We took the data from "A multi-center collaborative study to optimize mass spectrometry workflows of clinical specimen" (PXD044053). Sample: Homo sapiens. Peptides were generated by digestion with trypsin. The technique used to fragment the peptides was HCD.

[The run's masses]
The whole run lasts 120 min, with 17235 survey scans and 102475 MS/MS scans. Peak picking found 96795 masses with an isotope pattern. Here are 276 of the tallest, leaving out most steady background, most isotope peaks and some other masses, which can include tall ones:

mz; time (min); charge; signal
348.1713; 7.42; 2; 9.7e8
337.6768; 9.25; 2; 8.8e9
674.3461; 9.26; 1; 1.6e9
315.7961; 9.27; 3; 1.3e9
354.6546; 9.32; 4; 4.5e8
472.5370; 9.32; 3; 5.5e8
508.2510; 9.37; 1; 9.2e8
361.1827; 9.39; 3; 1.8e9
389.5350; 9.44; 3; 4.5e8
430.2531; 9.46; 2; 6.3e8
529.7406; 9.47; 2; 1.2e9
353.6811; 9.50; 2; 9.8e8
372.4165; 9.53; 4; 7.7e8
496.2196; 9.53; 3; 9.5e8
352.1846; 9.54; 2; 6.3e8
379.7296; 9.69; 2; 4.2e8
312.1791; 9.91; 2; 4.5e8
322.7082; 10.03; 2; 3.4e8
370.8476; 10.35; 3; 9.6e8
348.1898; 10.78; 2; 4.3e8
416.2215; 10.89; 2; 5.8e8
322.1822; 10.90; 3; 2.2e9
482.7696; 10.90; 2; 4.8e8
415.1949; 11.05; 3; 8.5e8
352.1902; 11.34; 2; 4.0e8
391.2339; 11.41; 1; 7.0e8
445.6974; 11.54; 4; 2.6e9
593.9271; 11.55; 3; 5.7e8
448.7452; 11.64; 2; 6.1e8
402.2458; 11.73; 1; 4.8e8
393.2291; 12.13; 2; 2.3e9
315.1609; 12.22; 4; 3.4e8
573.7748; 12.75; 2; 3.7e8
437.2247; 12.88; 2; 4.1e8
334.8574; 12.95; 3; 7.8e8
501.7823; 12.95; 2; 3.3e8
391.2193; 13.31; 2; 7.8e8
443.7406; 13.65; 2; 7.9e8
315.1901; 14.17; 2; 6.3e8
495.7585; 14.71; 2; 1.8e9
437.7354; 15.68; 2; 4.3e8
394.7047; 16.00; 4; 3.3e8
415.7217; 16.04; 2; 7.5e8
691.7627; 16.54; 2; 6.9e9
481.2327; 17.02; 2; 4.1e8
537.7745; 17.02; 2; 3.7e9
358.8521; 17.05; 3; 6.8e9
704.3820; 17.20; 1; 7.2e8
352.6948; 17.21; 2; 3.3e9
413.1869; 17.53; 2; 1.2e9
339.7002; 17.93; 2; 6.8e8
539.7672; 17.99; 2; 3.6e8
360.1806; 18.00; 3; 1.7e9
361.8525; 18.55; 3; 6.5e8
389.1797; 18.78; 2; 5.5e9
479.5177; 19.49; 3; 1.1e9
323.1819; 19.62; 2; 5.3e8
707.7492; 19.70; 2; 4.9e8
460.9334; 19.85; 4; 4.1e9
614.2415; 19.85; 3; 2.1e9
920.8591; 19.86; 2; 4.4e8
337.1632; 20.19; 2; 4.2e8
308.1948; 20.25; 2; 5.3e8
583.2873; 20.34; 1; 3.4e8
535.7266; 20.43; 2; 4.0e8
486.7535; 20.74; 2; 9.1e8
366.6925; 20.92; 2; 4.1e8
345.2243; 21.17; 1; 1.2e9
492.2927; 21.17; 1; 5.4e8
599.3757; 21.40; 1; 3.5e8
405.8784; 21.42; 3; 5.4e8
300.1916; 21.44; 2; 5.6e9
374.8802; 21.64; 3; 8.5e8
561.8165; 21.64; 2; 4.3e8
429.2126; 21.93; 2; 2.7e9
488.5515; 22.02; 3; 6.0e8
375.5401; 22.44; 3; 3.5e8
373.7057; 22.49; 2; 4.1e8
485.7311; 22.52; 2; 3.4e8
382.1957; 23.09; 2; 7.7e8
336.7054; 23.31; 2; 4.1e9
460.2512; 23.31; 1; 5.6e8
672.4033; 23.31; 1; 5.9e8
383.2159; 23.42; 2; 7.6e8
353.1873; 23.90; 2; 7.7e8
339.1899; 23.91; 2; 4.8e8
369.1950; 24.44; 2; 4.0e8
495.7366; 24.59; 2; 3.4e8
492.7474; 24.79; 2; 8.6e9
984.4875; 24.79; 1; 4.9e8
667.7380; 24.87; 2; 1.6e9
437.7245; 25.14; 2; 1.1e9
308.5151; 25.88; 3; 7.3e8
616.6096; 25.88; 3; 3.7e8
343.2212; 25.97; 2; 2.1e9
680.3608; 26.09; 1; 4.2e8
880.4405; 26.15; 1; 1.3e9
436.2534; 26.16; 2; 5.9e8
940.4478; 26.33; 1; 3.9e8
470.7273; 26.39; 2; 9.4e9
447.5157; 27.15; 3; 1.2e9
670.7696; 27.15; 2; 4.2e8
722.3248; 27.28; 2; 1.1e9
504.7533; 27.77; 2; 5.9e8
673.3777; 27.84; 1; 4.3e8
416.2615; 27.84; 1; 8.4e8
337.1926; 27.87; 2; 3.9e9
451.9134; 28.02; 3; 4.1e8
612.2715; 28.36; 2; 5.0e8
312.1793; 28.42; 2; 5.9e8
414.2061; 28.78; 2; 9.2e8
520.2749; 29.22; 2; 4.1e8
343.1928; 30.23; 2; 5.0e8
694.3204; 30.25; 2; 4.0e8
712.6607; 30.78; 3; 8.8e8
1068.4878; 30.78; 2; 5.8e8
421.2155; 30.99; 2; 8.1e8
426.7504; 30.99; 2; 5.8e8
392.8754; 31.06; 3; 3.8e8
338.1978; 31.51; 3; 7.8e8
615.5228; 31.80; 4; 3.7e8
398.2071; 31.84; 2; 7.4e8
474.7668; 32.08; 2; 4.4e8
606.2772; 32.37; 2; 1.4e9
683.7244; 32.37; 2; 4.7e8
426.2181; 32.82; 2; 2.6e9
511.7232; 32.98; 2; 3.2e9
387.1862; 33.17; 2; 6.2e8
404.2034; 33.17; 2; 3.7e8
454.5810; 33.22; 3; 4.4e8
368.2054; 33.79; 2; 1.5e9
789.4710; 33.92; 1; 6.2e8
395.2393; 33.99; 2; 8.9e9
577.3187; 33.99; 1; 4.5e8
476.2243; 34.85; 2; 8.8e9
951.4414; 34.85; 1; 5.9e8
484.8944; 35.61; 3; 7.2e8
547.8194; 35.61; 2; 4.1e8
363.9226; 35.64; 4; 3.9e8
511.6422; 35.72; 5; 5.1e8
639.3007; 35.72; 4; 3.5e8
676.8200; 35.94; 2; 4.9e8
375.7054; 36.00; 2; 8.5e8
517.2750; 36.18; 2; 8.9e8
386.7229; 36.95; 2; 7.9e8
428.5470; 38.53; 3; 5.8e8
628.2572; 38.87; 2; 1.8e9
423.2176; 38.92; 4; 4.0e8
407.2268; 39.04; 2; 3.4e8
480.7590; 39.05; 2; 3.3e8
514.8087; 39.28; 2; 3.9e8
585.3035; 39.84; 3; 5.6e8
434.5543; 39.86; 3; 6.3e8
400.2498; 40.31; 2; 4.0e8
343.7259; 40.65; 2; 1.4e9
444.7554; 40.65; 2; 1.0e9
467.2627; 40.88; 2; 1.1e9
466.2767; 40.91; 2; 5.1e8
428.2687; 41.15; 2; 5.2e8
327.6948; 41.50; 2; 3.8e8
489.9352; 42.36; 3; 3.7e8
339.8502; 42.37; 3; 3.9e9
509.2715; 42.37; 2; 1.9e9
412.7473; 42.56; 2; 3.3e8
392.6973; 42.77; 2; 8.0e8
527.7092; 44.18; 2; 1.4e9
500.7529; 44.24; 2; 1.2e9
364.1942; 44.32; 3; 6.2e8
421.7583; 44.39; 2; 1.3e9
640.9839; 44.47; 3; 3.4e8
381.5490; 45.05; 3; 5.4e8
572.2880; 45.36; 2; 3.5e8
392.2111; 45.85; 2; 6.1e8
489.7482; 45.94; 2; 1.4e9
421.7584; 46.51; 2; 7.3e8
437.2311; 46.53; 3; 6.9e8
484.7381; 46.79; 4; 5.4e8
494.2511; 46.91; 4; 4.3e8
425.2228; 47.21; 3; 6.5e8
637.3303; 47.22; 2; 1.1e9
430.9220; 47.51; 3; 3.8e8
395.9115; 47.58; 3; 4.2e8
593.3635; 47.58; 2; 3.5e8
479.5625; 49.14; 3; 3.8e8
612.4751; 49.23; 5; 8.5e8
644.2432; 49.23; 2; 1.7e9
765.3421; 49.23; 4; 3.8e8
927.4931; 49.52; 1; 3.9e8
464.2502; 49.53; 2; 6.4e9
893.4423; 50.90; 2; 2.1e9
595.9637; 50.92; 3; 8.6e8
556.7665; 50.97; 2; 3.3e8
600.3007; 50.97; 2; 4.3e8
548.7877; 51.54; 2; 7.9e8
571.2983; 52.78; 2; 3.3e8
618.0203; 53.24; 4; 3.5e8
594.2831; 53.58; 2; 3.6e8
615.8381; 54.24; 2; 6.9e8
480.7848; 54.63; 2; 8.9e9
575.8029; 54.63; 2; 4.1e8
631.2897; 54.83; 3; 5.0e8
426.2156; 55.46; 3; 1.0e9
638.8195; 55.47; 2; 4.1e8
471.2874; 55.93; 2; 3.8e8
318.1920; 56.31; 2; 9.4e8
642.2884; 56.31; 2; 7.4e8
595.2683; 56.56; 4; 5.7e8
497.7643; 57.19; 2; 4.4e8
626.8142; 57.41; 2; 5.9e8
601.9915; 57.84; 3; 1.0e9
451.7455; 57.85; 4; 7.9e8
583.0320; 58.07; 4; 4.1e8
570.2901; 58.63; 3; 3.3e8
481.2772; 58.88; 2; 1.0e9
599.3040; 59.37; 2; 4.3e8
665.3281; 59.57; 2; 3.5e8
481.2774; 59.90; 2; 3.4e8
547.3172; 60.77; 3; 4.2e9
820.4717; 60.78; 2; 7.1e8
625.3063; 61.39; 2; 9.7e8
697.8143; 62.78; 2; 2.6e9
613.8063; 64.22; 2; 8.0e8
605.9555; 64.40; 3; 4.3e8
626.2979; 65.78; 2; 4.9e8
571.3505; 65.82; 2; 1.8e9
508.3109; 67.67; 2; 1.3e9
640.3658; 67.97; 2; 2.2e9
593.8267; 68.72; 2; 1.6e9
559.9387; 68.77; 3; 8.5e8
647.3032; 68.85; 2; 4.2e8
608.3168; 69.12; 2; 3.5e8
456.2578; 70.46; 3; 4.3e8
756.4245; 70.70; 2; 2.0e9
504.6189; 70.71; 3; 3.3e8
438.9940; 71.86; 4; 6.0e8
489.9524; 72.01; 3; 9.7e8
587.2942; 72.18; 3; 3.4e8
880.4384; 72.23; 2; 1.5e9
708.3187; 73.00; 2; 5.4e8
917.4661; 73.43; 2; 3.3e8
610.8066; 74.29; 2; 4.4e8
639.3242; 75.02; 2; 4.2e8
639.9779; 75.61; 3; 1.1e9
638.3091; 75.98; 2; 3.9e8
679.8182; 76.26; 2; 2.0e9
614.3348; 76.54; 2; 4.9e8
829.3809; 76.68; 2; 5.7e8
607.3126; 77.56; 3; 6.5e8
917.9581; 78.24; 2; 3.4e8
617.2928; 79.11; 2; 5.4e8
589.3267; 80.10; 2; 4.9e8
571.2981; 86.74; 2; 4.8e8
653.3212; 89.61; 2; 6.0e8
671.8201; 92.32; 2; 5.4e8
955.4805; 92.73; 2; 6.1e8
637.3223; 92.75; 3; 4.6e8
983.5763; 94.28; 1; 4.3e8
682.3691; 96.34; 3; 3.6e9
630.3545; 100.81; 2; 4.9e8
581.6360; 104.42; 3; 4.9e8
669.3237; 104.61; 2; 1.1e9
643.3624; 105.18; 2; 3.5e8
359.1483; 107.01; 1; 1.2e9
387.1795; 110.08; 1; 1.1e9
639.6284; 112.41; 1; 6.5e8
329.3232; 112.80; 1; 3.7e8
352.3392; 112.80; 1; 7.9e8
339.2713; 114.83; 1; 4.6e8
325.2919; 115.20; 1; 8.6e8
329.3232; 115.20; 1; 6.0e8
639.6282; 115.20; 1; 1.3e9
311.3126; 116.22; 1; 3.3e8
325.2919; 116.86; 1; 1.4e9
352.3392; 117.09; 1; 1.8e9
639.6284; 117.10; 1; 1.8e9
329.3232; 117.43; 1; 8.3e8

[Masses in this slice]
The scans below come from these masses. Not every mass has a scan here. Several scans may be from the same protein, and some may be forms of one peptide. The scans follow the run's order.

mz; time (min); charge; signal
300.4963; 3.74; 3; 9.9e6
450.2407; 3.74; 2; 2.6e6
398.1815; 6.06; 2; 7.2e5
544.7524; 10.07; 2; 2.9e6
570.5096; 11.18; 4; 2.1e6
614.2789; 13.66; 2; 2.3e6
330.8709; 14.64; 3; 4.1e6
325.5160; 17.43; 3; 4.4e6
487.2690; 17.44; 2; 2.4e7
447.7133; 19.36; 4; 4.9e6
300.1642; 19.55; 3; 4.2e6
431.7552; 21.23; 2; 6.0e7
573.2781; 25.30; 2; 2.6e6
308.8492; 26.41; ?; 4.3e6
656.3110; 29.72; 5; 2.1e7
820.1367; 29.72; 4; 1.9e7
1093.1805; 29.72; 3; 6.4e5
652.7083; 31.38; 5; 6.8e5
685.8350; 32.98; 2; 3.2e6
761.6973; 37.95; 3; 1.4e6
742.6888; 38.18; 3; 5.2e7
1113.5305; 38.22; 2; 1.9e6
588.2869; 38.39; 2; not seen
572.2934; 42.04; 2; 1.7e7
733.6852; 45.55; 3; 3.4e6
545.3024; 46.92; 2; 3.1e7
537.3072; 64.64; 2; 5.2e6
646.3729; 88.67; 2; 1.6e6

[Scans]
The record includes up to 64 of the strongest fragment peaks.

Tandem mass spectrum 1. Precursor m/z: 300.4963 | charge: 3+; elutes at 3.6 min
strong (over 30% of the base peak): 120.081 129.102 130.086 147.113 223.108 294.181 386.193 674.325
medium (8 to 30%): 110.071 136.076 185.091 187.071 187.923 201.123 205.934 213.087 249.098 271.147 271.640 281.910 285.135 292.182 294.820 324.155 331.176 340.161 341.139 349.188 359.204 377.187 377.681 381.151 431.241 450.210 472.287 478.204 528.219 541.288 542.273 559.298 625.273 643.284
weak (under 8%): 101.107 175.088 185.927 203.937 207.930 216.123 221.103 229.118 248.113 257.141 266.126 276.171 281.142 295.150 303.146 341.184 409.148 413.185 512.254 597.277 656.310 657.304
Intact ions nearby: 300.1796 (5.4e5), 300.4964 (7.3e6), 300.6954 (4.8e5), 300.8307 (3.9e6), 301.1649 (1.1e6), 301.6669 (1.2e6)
Top candidate: KPDQHFK - firm
Protein: Autotaxin (ENPP2, Q13822) (or a close relative)
Matched peaks:
y1: 147.11
y2: 294.18
y3: 431.24
y3(2+): 216.12
y4: 559.30
y5: 674.33
y6(2+): 386.19
b3: 341.18
b6(2+): 377.19
y1-H2O: 129.10
y1-NH3: 130.09
y2-H2O: 276.17
y4-H2O: 541.29
y4-NH3: 542.27
y4-NH3(2+): 271.64
y5-H2O: 656.31
y5-NH3: 657.30
y6-NH3(2+): 377.68
b3-NH3: 324.16
a1: 101.11
precursor-NH3(3+): 294.82
int. PD-CO: 185.09
int. PD: 213.09
int. HF-CO: 257.14
int. QH: 266.13
int. HF: 285.14
int. DQH: 381.15
int. PDQH: 478.20
int. DQHF: 528.22
int. PDQHF: 625.27
immonium H: 110.07
immonium F: 120.08

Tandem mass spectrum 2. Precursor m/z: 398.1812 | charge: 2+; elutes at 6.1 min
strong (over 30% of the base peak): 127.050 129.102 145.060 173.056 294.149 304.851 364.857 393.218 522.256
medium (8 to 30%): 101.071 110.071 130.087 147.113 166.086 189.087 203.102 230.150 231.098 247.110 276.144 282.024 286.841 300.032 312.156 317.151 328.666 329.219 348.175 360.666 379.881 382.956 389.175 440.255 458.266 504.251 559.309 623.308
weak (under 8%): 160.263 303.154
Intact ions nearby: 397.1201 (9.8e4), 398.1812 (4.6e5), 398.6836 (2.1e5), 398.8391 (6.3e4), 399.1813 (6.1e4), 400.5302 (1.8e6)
Top candidate: GDTEVM[Oxidation]K - firm
Protein: Chromogranin-A (CHGA, P10645)
Matched peaks:
y1: 147.11
y2: 294.15
y3: 393.22
y4: 522.26
y5: 623.31
y5(2+): 312.16
b2: 173.06
y1-H2O: 129.10
y1-NH3: 130.09
y2-CH4SO: 230.15
y3-CH4SO: 329.22
y4-H2O: 504.25
y5-CH4SO: 559.31
y5-H2O(2+): 303.15
y6-H2O(2+): 360.67
a2: 145.06
precursor-H2O(2+): 389.18

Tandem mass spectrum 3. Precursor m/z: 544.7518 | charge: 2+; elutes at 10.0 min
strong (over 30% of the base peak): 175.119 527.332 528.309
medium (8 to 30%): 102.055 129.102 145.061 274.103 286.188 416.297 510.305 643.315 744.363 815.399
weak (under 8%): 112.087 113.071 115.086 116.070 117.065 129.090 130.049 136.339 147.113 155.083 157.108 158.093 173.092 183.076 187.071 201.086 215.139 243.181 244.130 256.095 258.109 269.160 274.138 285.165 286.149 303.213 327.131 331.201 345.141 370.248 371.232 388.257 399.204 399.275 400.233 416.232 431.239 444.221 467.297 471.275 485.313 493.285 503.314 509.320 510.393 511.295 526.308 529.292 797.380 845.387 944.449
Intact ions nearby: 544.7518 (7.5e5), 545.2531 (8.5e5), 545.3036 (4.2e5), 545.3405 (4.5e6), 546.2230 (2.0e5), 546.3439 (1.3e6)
Top candidate: SGEATDGARPQ - firm
Protein: Chromogranin-A (CHGA, P10645)
Matched peaks:
y2: 244.13
y3: 400.23
y4: 471.28
y6: 643.32
y7: 744.36
y8: 815.40
y9: 944.45
b2: 145.06
b3: 274.10
b4: 345.14
b9: 845.39
y1-NH3: 130.05
y8-H2O: 797.38
y8-H2O(2+): 399.20
b3-H2O: 256.10
b4-H2O: 327.13
a2: 117.07
int. GEA: 258.11
immonium E: 102.06
immonium R-NH3: 112.09

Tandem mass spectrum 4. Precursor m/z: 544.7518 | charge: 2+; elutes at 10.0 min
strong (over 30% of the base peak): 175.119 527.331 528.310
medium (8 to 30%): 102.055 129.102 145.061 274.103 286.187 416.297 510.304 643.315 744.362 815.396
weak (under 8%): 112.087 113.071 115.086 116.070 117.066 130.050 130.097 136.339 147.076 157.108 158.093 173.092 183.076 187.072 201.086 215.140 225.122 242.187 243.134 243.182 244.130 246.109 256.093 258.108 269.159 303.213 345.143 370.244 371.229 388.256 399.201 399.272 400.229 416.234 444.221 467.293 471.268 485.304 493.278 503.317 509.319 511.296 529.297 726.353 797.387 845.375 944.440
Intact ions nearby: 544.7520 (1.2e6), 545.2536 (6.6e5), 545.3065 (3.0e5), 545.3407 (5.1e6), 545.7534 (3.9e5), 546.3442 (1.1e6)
The same precursor as scan 3 and at about the same time. Shared peaks include scan 3's b9, y2, y3, y4, y6, y7, y8 and y9.
Top candidate: SGEATDGARPQ - firm
Protein: Chromogranin-A (CHGA, P10645)
Matched peaks:
y1: 147.08
y2: 244.13
y3: 400.23
y4: 471.27
y6: 643.32
y7: 744.36
y8: 815.40
y9: 944.44
b2: 145.06
b3: 274.10
b4: 345.14
b9: 845.38
y1-NH3: 130.05
y7-H2O: 726.35
y8-H2O: 797.39
y8-H2O(2+): 399.20
b3-H2O: 256.09
a2: 117.07
a3: 246.11
immonium E: 102.06
immonium R-NH3: 112.09

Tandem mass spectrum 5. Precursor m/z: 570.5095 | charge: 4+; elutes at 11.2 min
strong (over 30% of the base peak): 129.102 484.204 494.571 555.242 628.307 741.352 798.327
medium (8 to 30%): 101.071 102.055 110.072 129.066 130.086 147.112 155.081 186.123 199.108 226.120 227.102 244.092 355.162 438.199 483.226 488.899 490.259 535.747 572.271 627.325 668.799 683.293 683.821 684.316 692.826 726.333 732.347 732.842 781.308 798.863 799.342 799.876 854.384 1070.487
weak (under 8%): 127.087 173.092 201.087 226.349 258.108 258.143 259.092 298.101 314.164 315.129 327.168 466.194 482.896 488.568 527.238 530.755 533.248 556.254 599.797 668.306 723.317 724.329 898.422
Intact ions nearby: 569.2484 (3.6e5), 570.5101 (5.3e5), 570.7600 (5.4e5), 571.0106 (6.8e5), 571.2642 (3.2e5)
Top candidate: PGAEEAQDPEGKGEQEHSQQK - firm
Protein: Chromogranin-A (CHGA, P10645)
Matched peaks:
y1: 147.11
y4: 490.26
y5: 627.33
y5(2+): 314.16
y9: 1070.49
y9(2+): 535.75
y10(2+): 599.80
y11(2+): 628.31
y12(2+): 692.83
y13(2+): 741.35
y13(3+): 494.57
y14(2+): 798.86
y16(2+): 898.42
b2: 155.08
b3: 226.12
b4: 355.16
b5: 484.20
b6: 555.24
b7: 683.29
b8: 798.33
y1-H2O: 129.10
y1-NH3: 130.09
y2-NH3: 258.14
y9-NH3(2+): 527.24
y12-H2O(2+): 683.82
y12-NH3(2+): 684.32
y13-H2O(2+): 732.35
y13-NH3(2+): 732.84
y15-NH3(2+): 854.38
b5-H2O: 466.19
b8-NH3: 781.31
a2: 127.09
a4: 327.17
int. GA: 129.07
int. AE-CO: 173.09
int. GK: 186.12
int. PE-CO: 199.11
int. AE: 201.09
int. PE: 227.10
int. QD: 244.09
int. EQ: 258.11
int. EE: 259.09
int. AQD: 315.13
immonium Q: 101.07
immonium E: 102.06
immonium H: 110.07

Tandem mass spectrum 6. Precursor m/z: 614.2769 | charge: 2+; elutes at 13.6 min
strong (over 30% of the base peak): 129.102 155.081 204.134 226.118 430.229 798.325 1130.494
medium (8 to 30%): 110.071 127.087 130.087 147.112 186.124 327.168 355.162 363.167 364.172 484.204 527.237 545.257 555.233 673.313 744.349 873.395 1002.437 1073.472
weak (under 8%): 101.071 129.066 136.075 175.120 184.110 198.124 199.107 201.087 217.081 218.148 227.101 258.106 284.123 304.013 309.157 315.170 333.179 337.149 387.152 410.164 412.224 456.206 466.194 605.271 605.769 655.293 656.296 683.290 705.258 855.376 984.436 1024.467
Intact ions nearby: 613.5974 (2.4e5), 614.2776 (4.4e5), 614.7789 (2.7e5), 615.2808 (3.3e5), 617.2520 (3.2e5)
Compared with scan 5, the neutral mass is about 1051.47 Da lighter. Recurring here: scan 5's b2, b3, b4, b5, b8 and y1.
Top candidate: PGAEEAQDPEGK - firm
Protein: Chromogranin-A (CHGA, P10645)
Matched peaks:
y1: 147.11
y2: 204.13
y3: 333.18
y4: 430.23
y5: 545.26
y6: 673.31
y7: 744.35
y8: 873.40
y9: 1002.44
y10: 1073.47
y11: 1130.49
b2: 155.08
b3: 226.12
b4: 355.16
b5: 484.20
b8: 798.33
y1-H2O: 129.10
y1-NH3: 130.09
y2-H2O: 186.12
y3-H2O: 315.17
y8-H2O: 855.38
y9-H2O: 984.44
b4-H2O: 337.15
b5-H2O: 466.19
a2: 127.09
a3: 198.12
a4: 327.17
a5: 456.21
precursor-H2O(2+): 605.27
precursor-NH3(2+): 605.77
int. GA: 129.07
int. PE-CO: 199.11
int. AE: 201.09
int. PE: 227.10
int. GAE: 258.11
int. PEG: 284.12
int. GAEE: 387.15
immonium Q: 101.07

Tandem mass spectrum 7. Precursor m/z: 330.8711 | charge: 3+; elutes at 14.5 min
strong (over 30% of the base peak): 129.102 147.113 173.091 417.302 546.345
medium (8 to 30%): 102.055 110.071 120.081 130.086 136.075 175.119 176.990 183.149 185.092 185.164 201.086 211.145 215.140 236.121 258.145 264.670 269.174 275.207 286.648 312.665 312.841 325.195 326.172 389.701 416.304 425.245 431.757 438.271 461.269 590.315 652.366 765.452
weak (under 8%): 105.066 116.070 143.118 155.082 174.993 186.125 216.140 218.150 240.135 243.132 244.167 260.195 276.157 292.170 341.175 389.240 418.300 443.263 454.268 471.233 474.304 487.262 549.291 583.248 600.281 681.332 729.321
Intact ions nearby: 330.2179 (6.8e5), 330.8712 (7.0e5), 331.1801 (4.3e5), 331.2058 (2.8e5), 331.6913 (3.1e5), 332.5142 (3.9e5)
Top candidate: KPLDVYKK - firm
Protein: Autotaxin (ENPP2, Q13822)
Matched peaks:
y1: 147.11
y2: 275.21
y3: 438.27
y4(2+): 269.17
y5: 652.37
y6: 765.45
y7(2+): 431.76
b4: 454.27
y1-H2O: 129.10
y1-NH3: 130.09
b2-NH3(2+): 105.07
precursor-NH3(3+): 325.20
int. PLD: 326.17
immonium Y: 136.08

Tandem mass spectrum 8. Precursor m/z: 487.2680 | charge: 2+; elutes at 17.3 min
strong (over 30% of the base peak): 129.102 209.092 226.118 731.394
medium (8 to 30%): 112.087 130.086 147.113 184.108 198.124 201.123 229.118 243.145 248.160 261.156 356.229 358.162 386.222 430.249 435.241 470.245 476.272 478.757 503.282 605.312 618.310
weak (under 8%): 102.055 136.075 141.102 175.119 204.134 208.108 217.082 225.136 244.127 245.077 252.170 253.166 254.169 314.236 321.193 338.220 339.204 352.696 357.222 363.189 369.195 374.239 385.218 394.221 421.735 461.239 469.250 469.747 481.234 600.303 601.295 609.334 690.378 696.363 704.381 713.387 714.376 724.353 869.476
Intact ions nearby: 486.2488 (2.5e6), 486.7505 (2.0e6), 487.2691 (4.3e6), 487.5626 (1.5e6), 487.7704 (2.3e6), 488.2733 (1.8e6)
Top candidate: NKLDELNK - firm
Protein: Autotaxin (ENPP2, Q13822)
Matched peaks:
y1: 147.11
y2: 261.16
y3: 374.24
y4: 503.28
y5: 618.31
y6: 731.39
y7(2+): 430.25
b2: 243.15
b3: 356.23
b5: 600.30
b6: 713.39
y1-H2O: 129.10
y1-NH3: 130.09
y2-NH3: 244.13
y7-NH3(2+): 421.74
b2-H2O: 225.14
b2-NH3: 226.12
b3-H2O: 338.22
b3-NH3: 339.20
b6-NH3: 696.36
precursor-NH3(2+): 478.76
int. LD-CO: 201.12
int. DE-CO: 217.08
int. LD: 229.12
int. DE: 245.08
int. LDE: 358.16
immonium E: 102.06

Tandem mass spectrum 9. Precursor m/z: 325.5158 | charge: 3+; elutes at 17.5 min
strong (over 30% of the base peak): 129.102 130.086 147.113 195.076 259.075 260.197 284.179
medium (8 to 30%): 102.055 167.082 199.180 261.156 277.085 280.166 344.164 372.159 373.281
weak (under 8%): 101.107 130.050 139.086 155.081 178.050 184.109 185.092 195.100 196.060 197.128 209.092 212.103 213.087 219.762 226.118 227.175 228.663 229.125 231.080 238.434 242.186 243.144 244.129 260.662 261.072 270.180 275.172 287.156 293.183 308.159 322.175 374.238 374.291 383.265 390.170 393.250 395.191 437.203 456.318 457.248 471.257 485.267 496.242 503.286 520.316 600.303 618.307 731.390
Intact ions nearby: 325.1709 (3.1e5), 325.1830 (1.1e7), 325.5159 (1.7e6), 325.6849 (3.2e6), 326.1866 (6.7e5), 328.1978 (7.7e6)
Top candidate: NKLDELNK at M+1 - firm
Protein: Autotaxin (ENPP2, Q13822)
Matched peaks:
y1: 147.11
y2: 261.16
y3: 374.24
y4: 503.29
y5: 618.31
y6: 731.39
b2: 243.14
b4: 471.26
b5: 600.30
y1-H2O: 129.10
y1-NH3: 130.09
y2-NH3: 244.13
y4-H2O: 485.27
b2-NH3: 226.12
immonium K: 101.11
immonium E: 102.06

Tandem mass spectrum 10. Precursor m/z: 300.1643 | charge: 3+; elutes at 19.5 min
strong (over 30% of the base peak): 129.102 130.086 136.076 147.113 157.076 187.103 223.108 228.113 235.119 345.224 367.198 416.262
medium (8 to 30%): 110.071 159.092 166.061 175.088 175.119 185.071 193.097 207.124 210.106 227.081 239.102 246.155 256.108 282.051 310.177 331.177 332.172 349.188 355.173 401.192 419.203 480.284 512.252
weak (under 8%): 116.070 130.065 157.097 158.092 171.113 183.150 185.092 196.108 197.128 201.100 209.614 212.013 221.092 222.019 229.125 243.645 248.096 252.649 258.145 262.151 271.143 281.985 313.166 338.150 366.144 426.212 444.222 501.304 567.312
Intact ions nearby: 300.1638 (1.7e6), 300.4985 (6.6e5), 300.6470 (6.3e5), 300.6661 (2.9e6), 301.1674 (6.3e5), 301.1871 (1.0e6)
Top candidate: PHPSLGYK - firm
Protein: Chromogranin-A (CHGA, P10645)
Matched peaks:
y1: 147.11
y2: 310.18
y3: 367.20
y4: 480.28
y5: 567.31
b2: 235.12
b3: 332.17
b4: 419.20
b4(2+): 210.11
y1-H2O: 129.10
y1-NH3: 130.09
y3-H2O: 349.19
b4-H2O: 401.19
b4-H2O(2+): 201.10
a2: 207.12
int. SLG: 258.15
immonium H: 110.07
immonium Y: 136.08

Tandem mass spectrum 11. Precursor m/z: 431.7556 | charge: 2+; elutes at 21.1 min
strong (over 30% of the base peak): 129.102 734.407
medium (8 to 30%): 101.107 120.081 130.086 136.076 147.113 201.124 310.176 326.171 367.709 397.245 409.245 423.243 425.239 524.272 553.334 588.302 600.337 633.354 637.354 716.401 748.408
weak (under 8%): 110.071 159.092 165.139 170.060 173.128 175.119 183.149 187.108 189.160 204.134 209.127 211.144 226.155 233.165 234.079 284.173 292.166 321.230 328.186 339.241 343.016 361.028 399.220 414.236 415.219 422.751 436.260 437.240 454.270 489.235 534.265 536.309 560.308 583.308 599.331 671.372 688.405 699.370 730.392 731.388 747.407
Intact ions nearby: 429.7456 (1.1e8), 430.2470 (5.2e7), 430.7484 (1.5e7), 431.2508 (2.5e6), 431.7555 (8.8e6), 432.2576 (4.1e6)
Compared with scan 7, this peptide measures about 128.09 Da lighter. Recurring here: that scan's b4 and y1. Moved by the same mass, divided by the ion's charge: scan 7's y3 to 310.18 (y2 here), y5 to 524.27 (y4 here), y6 to 637.35 (y5 here), y7(2+) to 367.71 (y6(2+) here).
Top candidate: KPLDVYK - firm
Protein: Autotaxin (ENPP2, Q13822)
Matched peaks:
y1: 147.11
y2: 310.18
y3: 409.25
y4: 524.27
y5: 637.35
y6: 734.41
y6(2+): 367.71
b2: 226.16
b3: 339.24
b4: 454.27
b5: 553.33
b6: 716.40
y1-H2O: 129.10
y1-NH3: 130.09
y2-H2O: 292.17
b2-NH3: 209.13
b3-H2O: 321.23
b4-NH3: 437.24
b5-NH3: 536.31
b6-NH3: 699.37
a1: 101.11
a6: 688.41
precursor-H2O(2+): 422.75
precursor-NH3(2+): 423.24
int. PL-CO: 183.15
int. PL: 211.14
int. PLD: 326.17
int. LDV: 328.19
int. PLDV: 425.24
int. PLDVY: 588.30
immonium Y: 136.08

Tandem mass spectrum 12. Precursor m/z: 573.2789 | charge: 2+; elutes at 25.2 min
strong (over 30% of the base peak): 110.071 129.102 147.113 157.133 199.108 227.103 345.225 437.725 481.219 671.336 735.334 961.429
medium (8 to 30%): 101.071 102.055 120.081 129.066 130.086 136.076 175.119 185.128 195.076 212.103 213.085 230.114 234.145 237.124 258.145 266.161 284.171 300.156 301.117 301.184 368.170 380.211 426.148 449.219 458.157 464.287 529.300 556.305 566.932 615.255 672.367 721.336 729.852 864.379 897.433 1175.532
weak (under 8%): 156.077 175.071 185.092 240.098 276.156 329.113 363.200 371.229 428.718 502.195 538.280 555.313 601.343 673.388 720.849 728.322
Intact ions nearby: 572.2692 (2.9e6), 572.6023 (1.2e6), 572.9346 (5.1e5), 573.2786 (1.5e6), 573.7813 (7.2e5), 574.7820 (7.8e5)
Top candidate: ALPEPM[Oxidation]QESK - good
Protein: Chromogranin-A (CHGA, P10645)
Matched peaks:
y1: 147.11
y2: 234.15
y6: 735.33
y6(2+): 368.17
y7: 864.38
y8: 961.43
y8(2+): 481.22
b2: 185.13
y1-H2O: 129.10
y1-NH3: 130.09
y6-CH4SO: 671.34
y8-CH4SO: 897.43
y8-CH4SO(2+): 449.22
a2: 157.13
int. EPM[Oxidation]Q: 502.20
immonium Q: 101.07
immonium E: 102.06

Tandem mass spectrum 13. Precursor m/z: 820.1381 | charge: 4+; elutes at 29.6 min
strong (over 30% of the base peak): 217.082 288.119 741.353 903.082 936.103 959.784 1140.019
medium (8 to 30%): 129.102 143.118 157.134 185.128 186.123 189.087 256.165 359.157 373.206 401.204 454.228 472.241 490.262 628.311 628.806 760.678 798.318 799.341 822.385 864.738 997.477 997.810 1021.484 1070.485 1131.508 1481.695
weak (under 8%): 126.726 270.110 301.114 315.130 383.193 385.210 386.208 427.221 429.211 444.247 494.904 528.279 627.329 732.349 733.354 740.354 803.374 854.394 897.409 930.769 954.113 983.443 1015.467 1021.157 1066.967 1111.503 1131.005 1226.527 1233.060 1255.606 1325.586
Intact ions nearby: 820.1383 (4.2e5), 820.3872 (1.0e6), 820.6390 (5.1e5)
Against scan 5, the neutral mass is about 998.51 Da heavier. The peaks in common include that scan's y4, y5, y9, y11(2+) and y13(2+).
Top candidate: SEALAVDGAGKPGAEEAQDPEGKGEQEHSQQK - good
Protein: Chromogranin-A (CHGA, P10645)
Matched peaks:
y4: 490.26
y5: 627.33
y9: 1070.49
y11: 1255.61
y11(2+): 628.31
y13: 1481.70
y13(2+): 741.35
y21(2+): 1140.02
y25(3+): 864.74
y26(3+): 903.08
y27(3+): 936.10
y28(3+): 959.78
y29(3+): 997.48
y30(3+): 1021.16
b2: 217.08
b3: 288.12
b4: 401.20
b5: 472.24
y1-H2O: 129.10
y3-NH3: 386.21
y13-H2O(2+): 732.35
y15-NH3(2+): 854.39
y21-H2O(2+): 1131.01
y21-NH3(2+): 1131.51
b3-H2O: 270.11
b4-H2O: 383.19
b5-H2O: 454.23
b16-NH3(2+): 733.35
a2: 189.09
a4: 373.21
a5: 444.25
int. AL-CO: 157.13
int. AL: 185.13
int. GK: 186.12
int. ALA: 256.17
int. DGAG: 301.11
int. AQD: 315.13
int. EALA: 385.21
y29(3+) M+1: 997.81

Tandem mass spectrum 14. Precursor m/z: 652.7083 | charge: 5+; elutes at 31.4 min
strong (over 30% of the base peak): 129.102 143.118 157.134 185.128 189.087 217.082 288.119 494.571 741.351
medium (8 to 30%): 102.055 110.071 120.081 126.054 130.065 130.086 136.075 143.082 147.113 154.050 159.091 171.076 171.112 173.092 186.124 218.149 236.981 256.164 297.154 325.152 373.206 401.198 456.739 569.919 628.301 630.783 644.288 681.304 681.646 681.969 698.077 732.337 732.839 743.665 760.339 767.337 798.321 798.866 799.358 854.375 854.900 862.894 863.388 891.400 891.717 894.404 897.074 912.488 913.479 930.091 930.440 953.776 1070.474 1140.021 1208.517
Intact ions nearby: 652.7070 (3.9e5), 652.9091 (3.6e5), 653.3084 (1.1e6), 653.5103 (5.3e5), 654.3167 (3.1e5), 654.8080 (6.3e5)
Top candidate: SEALAVD[Dehydrated]GAGKPGAEEAQDPEGKGEQEHSQQK - speculative
Protein: Chromogranin-A (CHGA, P10645), if the peptide is right
Matched peaks:
y1: 147.11
y9: 1070.47
y11(2+): 628.30
y13(2+): 741.35
y13(3+): 494.57
y14(2+): 798.87
y15(2+): 862.89
y21(2+): 1140.02
y21(3+): 760.34
y26(3+): 897.07
y27(3+): 930.09
y28(3+): 953.78
b2: 217.08
b3: 288.12
b4: 401.20
y1-H2O: 129.10
y1-NH3: 130.09
y15-NH3(2+): 854.38
a2: 189.09
a4: 373.21
int. AV-CO: 143.12
int. AL-CO: 157.13
int. AV: 171.11
int. AL: 185.13
int. GK: 186.12
int. ALA: 256.16
int. AVD[Dehydrated]G: 325.15
immonium E: 102.06
immonium H: 110.07

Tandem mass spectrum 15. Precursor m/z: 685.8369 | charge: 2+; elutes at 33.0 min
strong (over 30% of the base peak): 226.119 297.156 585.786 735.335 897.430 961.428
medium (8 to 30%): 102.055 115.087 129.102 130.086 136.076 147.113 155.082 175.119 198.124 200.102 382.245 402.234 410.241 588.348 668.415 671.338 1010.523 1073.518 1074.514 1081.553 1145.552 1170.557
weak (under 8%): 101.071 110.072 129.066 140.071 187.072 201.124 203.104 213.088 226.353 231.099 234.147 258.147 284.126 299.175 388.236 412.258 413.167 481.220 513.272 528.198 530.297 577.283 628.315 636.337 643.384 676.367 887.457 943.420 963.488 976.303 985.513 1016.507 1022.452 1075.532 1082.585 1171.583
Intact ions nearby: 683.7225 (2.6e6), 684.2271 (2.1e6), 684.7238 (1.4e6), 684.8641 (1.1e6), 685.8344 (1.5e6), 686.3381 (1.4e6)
Relative to scan 12, this peptide measures about 225.12 Da heavier. The peaks in common include scan 12's y1, y2, y6, y8 and y8(2+). Moved by the same mass: scan 12's b2 to 410.24 (b4 here).
Top candidate: PQALPEPM[Oxidation]QESK - good; or PQALPEP[Oxidation]MQESK - speculative
Positional isomers that this scan does not fully resolve.
Protein: Chromogranin-A (CHGA, P10645)
Matched peaks for the first candidate:
y1: 147.11
y2: 234.15
y6: 735.34
y8: 961.43
y8(2+): 481.22
y9: 1074.51
y10: 1145.55
b2: 226.12
b3: 297.16
b4: 410.24
b6: 636.34
y1-H2O: 129.10
y1-NH3: 130.09
y6-CH4SO: 671.34
y8-CH4SO: 897.43
y8-H2O: 943.42
y9-CH4SO: 1010.52
y10-CH4SO: 1081.55
a2: 198.12
a4: 382.25
int. QA: 200.10
immonium Q: 101.07
immonium E: 102.06

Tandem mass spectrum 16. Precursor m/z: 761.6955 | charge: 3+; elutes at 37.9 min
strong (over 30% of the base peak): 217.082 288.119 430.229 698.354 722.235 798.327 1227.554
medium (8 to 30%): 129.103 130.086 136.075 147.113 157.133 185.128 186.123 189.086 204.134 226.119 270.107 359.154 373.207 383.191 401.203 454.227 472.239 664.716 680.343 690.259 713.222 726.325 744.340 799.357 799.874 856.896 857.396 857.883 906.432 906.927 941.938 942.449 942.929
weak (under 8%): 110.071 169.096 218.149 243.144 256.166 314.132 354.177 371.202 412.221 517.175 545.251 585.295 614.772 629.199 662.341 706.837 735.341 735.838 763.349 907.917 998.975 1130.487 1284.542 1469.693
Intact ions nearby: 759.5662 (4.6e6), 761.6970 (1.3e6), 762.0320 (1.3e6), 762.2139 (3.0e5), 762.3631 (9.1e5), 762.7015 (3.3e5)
Against scan 13, the neutral mass is about 994.46 Da lighter. The peaks in common include scan 13's b2, b3, b4 and b5.
Top candidate: SEALAVDGAGK[Carbamidomethyl]PGAEEAQDPEGK - good
Protein: Chromogranin-A (CHGA, P10645)
Matched peaks:
y1: 147.11
y2: 204.13
y4: 430.23
y5: 545.25
y7: 744.34
y11: 1130.49
y12: 1227.55
y13(2+): 706.84
y14: 1469.69
y14(2+): 735.34
y17(2+): 856.90
y18(2+): 906.43
y19(2+): 941.94
b2: 217.08
b3: 288.12
b4: 401.20
b5: 472.24
y1-H2O: 129.10
y1-NH3: 130.09
y2-H2O: 186.12
y4-H2O: 412.22
b3-H2O: 270.11
b4-H2O: 383.19
b5-H2O: 454.23
a2: 189.09
a4: 373.21
int. AL-CO: 157.13
int. AL: 185.13
int. PGA: 226.12
int. GK[Carbamidomethyl]: 243.14
int. ALA: 256.17
int. GAGK[Carbamidomethyl]: 371.20
y14(2+) M+1: 735.84
y17(2+) M+1: 857.40
y18(2+) M+1: 906.93

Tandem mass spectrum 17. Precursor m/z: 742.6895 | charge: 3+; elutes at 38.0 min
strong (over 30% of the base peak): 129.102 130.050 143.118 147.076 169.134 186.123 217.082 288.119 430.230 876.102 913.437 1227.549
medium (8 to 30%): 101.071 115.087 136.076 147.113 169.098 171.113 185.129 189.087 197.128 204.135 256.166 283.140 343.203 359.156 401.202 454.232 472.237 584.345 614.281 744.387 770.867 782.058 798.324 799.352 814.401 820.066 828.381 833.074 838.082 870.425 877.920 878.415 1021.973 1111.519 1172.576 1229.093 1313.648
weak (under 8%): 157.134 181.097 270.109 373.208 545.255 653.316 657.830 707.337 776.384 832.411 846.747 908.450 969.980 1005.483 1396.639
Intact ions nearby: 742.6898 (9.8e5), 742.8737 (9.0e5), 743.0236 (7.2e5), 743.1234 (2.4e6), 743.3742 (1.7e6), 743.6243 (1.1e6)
Compared with scan 16, this peptide measures about 57.02 Da lighter. Shared peaks include that scan's b3, b4, b5, y1, y2, y4, y5 and y12. Moved by the same mass, divided by the ion's charge: scan 16's y17(2+) to 828.38, y18(2+) to 877.92, y19(2+) to 913.44.
Top candidate: SEALAVDGAGKPGAEEAQDPEGK - firm
Protein: Chromogranin-A (CHGA, P10645)
Matched peaks:
y1: 147.11
y2: 204.14
y4: 430.23
y5: 545.26
y12: 1227.55
y12(2+): 614.28
y16(2+): 770.87
y17(2+): 828.38
y18(2+): 877.92
y19(2+): 913.44
y20(2+): 969.98
y21(2+): 1005.48
b2: 217.08
b3: 288.12
b4: 401.20
b5: 472.24
b9: 814.40
y1-H2O: 129.10
y2-H2O: 186.12
b3-H2O: 270.11
b5-H2O: 454.23
b18-H2O(2+): 832.41
a2: 189.09
a4: 373.21
int. ALA: 256.17
immonium Q: 101.07
y18(2+) M+1: 878.42

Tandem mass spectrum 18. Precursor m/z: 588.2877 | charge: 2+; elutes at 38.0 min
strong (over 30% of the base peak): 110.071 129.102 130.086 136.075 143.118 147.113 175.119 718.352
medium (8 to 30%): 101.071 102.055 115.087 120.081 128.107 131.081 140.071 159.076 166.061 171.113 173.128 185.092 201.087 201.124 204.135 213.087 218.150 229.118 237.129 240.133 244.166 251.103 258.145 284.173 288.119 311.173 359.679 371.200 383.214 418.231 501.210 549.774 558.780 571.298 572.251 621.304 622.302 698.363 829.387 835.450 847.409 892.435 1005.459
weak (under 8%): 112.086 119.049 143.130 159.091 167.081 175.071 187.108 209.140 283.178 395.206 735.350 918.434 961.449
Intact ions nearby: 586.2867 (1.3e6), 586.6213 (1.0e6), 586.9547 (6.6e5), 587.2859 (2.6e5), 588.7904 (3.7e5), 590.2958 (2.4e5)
Top candidate: GLSAEPGW[Dioxidation]QAK - good
Protein: Chromogranin-A (CHGA, P10645)
Matched peaks:
y1: 147.11
y2: 218.15
y5: 621.30
y6: 718.35
y6(2+): 359.68
y8: 918.43
y9: 1005.46
b2: 171.11
b3: 258.15
y1-H2O: 129.10
y1-NH3: 130.09
y2-NH3: 201.12
y7-H2O: 829.39
b3-H2O: 240.13
b4-H2O: 311.17
a2: 143.12
int. SAE: 288.12
int. PGW[Dioxidation]Q: 501.21
immonium Q: 101.07
immonium E: 102.06
immonium W: 159.09

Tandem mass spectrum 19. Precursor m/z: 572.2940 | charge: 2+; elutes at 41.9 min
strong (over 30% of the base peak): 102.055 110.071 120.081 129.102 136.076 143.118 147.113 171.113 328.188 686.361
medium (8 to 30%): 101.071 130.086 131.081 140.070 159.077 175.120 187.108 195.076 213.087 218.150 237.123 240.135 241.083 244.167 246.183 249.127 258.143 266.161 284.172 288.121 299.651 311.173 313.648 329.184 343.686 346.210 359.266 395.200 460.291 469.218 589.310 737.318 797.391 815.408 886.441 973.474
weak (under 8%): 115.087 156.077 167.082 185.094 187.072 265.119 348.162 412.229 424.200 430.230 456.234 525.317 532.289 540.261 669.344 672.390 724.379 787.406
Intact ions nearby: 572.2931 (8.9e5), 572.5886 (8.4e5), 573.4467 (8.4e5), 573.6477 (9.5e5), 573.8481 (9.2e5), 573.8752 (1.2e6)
Against scan 18, this peptide measures about 31.99 Da lighter. Recurring here: scan 18's b2, b3, y1 and y2. Moved by the same mass, divided by the ion's charge: that scan's y5 to 589.31, y6 to 686.36, y6(2+) to 343.69, y8 to 886.44, y9 to 973.47.
Top candidate: GLSAEPGWQAK - firm
Protein: Chromogranin-A (CHGA, P10645)
Matched peaks:
y1: 147.11
y2: 218.15
y3: 346.21
y4: 532.29
y5: 589.31
y6: 686.36
y6(2+): 343.69
y7: 815.41
y8: 886.44
y9: 973.47
b2: 171.11
b3: 258.14
b4: 329.18
y1-H2O: 129.10
y1-NH3: 130.09
y6-NH3: 669.34
y7-H2O: 797.39
b3-H2O: 240.14
b4-H2O: 311.17
a2: 143.12
int. SAE: 288.12
int. PGWQ: 469.22
immonium Q: 101.07
immonium E: 102.06

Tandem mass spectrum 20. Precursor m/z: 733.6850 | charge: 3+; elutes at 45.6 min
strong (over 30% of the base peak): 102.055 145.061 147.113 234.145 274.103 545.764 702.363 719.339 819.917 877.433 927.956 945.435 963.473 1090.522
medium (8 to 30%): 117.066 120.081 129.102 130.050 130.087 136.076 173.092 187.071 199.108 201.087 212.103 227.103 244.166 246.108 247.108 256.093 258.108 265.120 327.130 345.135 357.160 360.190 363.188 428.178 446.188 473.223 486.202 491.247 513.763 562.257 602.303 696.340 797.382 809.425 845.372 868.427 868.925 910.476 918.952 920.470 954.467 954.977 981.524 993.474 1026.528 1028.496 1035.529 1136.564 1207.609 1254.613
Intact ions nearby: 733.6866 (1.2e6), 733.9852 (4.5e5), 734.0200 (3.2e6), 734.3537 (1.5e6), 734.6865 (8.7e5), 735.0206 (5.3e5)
Relative to scan 3, this peptide measures about 1110.54 Da heavier. Recurring here: that scan's b2, b3 and b9.
Top candidate: SGEATDGARPQALPEPMQESK - firm
Protein: Chromogranin-A (CHGA, P10645)
Matched peaks:
y1: 147.11
y2: 234.15
y3: 363.19
y4: 491.25
y6: 719.34
y8: 945.44
y8(2+): 473.22
y15(2+): 819.92
y16(2+): 877.43
y17(2+): 927.96
y18(2+): 963.47
b2: 145.06
b3: 274.10
b5: 446.19
b9: 845.37
b13: 1254.61
y1-H2O: 129.10
y1-NH3: 130.09
y3-H2O(2+): 173.09
y16-H2O(2+): 868.43
y16-NH3(2+): 868.93
y17-H2O(2+): 918.95
y18-H2O(2+): 954.47
b3-H2O: 256.09
b4-H2O: 327.13
b5-H2O: 428.18
b12-H2O(2+): 562.26
a2: 117.07
a3: 246.11
int. GE: 187.07
int. PE-CO: 199.11
int. EA: 201.09
int. PE: 227.10
int. QE: 258.11
int. PMQ: 357.16
int. EPMQ: 486.20
immonium E: 102.06
y18-H2O(2+) M+1: 954.98

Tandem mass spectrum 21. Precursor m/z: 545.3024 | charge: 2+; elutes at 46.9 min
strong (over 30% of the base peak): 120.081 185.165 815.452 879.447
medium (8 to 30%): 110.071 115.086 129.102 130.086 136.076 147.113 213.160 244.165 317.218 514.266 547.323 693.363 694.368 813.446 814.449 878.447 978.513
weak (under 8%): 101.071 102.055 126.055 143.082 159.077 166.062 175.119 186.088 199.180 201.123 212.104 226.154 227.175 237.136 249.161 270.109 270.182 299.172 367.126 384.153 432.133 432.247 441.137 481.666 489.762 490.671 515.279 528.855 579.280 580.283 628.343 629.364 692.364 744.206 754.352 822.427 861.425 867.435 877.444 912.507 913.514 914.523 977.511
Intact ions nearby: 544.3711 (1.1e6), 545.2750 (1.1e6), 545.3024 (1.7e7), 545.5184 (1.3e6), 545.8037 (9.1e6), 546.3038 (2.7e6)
Top candidate: IVGQLM[Oxidation]DGLK - firm
Protein: Autotaxin (ENPP2, Q13822)
Matched peaks:
y1: 147.11
y3: 317.22
y4: 432.25
y5: 579.28
y6: 692.36
y8: 877.44
b2: 213.16
b3: 270.18
y1-H2O: 129.10
y1-NH3: 130.09
y5-CH4SO: 515.28
y8-CH4SO: 813.45
a2: 185.17
int. GQL: 299.17
immonium Q: 101.07

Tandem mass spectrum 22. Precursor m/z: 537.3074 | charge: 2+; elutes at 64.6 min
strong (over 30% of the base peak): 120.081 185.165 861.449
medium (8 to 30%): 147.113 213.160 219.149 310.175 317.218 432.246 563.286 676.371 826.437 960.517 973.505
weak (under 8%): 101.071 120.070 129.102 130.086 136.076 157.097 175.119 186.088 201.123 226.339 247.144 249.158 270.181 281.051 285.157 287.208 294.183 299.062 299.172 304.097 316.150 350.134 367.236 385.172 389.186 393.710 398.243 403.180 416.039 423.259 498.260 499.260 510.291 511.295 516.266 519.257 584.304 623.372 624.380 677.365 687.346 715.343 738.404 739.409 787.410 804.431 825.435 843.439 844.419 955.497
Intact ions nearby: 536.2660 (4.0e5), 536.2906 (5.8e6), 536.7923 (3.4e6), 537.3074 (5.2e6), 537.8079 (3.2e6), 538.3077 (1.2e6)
Compared with scan 21, the neutral mass is about 15.99 Da lighter. Shared peaks include scan 21's b2, b3, y1, y3 and y4. Shifted by that mass: that scan's y5 to 563.29, y6 to 676.37, y8 to 861.45.
Top candidate: IVGQLMDGLK - firm
Protein: Autotaxin (ENPP2, Q13822)
Matched peaks:
y1: 147.11
y3: 317.22
y4: 432.25
y5: 563.29
y6: 676.37
y7: 804.43
y8: 861.45
y9: 960.52
b2: 213.16
b3: 270.18
b4: 398.24
y1-H2O: 129.10
y1-NH3: 130.09
y7-NH3: 787.41
y7-H2O(2+): 393.71
y8-H2O: 843.44
y8-NH3: 844.42
a2: 185.17
int. VG: 157.10
int. GQ: 186.09
int. VGQ: 285.16
int. GQL: 299.17
int. MDG: 304.10
immonium Q: 101.07

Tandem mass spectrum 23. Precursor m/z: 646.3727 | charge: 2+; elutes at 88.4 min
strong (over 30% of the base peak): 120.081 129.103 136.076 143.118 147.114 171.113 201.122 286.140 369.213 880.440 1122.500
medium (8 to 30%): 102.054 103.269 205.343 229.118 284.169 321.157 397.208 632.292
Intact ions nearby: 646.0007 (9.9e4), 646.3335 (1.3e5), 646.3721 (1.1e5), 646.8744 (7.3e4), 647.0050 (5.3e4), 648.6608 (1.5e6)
Top candidate: no reliable match

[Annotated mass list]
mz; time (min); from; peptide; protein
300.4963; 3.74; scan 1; KPDQHFK; ENPP2 (or a close relative)
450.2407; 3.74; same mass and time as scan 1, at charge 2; KPDQHFK; ENPP2 (or a close relative)
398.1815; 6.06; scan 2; GDTEVM[Oxidation]K; CHGA
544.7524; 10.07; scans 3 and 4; SGEATDGARPQ; CHGA
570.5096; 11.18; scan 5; PGAEEAQDPEGKGEQEHSQQK; CHGA
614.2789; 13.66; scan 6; PGAEEAQDPEGK; CHGA
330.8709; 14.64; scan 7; KPLDVYKK; ENPP2
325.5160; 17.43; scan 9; NKLDELNK at M+1; ENPP2
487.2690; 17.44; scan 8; NKLDELNK; ENPP2
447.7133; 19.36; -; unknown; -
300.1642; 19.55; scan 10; PHPSLGYK; CHGA
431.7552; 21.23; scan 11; KPLDVYK; ENPP2
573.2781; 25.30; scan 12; ALPEPM[Oxidation]QESK; CHGA
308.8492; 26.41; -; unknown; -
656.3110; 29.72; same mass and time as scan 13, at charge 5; SEALAVDGAGKPGAEEAQDPEGKGEQEHSQQK; CHGA
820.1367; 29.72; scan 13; SEALAVDGAGKPGAEEAQDPEGKGEQEHSQQK; CHGA
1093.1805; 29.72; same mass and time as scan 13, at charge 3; SEALAVDGAGKPGAEEAQDPEGKGEQEHSQQK; CHGA
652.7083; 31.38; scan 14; SEALAVD[Dehydrated]GAGKPGAEEAQDPEGKGEQEHSQQK (only a guess); CHGA, if the peptide is right
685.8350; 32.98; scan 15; PQALPEPM[Oxidation]QESK (site uncertain); CHGA
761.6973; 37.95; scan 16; SEALAVDGAGK[Carbamidomethyl]PGAEEAQDPEGK; CHGA
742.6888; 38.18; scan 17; SEALAVDGAGKPGAEEAQDPEGK; CHGA
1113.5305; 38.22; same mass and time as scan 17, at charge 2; SEALAVDGAGKPGAEEAQDPEGK; CHGA
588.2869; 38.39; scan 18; GLSAEPGW[Dioxidation]QAK; CHGA
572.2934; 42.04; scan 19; GLSAEPGWQAK; CHGA
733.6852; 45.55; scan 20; SGEATDGARPQALPEPMQESK; CHGA
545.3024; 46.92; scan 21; IVGQLM[Oxidation]DGLK; ENPP2
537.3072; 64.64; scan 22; IVGQLMDGLK; ENPP2
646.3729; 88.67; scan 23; unknown; -

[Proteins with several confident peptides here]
- Scans 1, 7, 8, 9, 11, 21 and 22: 5 peptides of Autotaxin (ENPP2, Q13822). These scans cover residues 335-344, 416-422, 457-464 and 577-584 of its 863 residues. 1 of the peptides could also come from a close relative.
- Scans 2, 3, 4, 5, 6, 10, 12, 13, 15, 16, 17, 18, 19 and 20: 11 peptides of Chromogranin-A (CHGA, P10645). These scans cover residues 28-34, 142-162, 216-226, 256-263 and 272-303 of its 457 residues. Scan 14 may belong here too.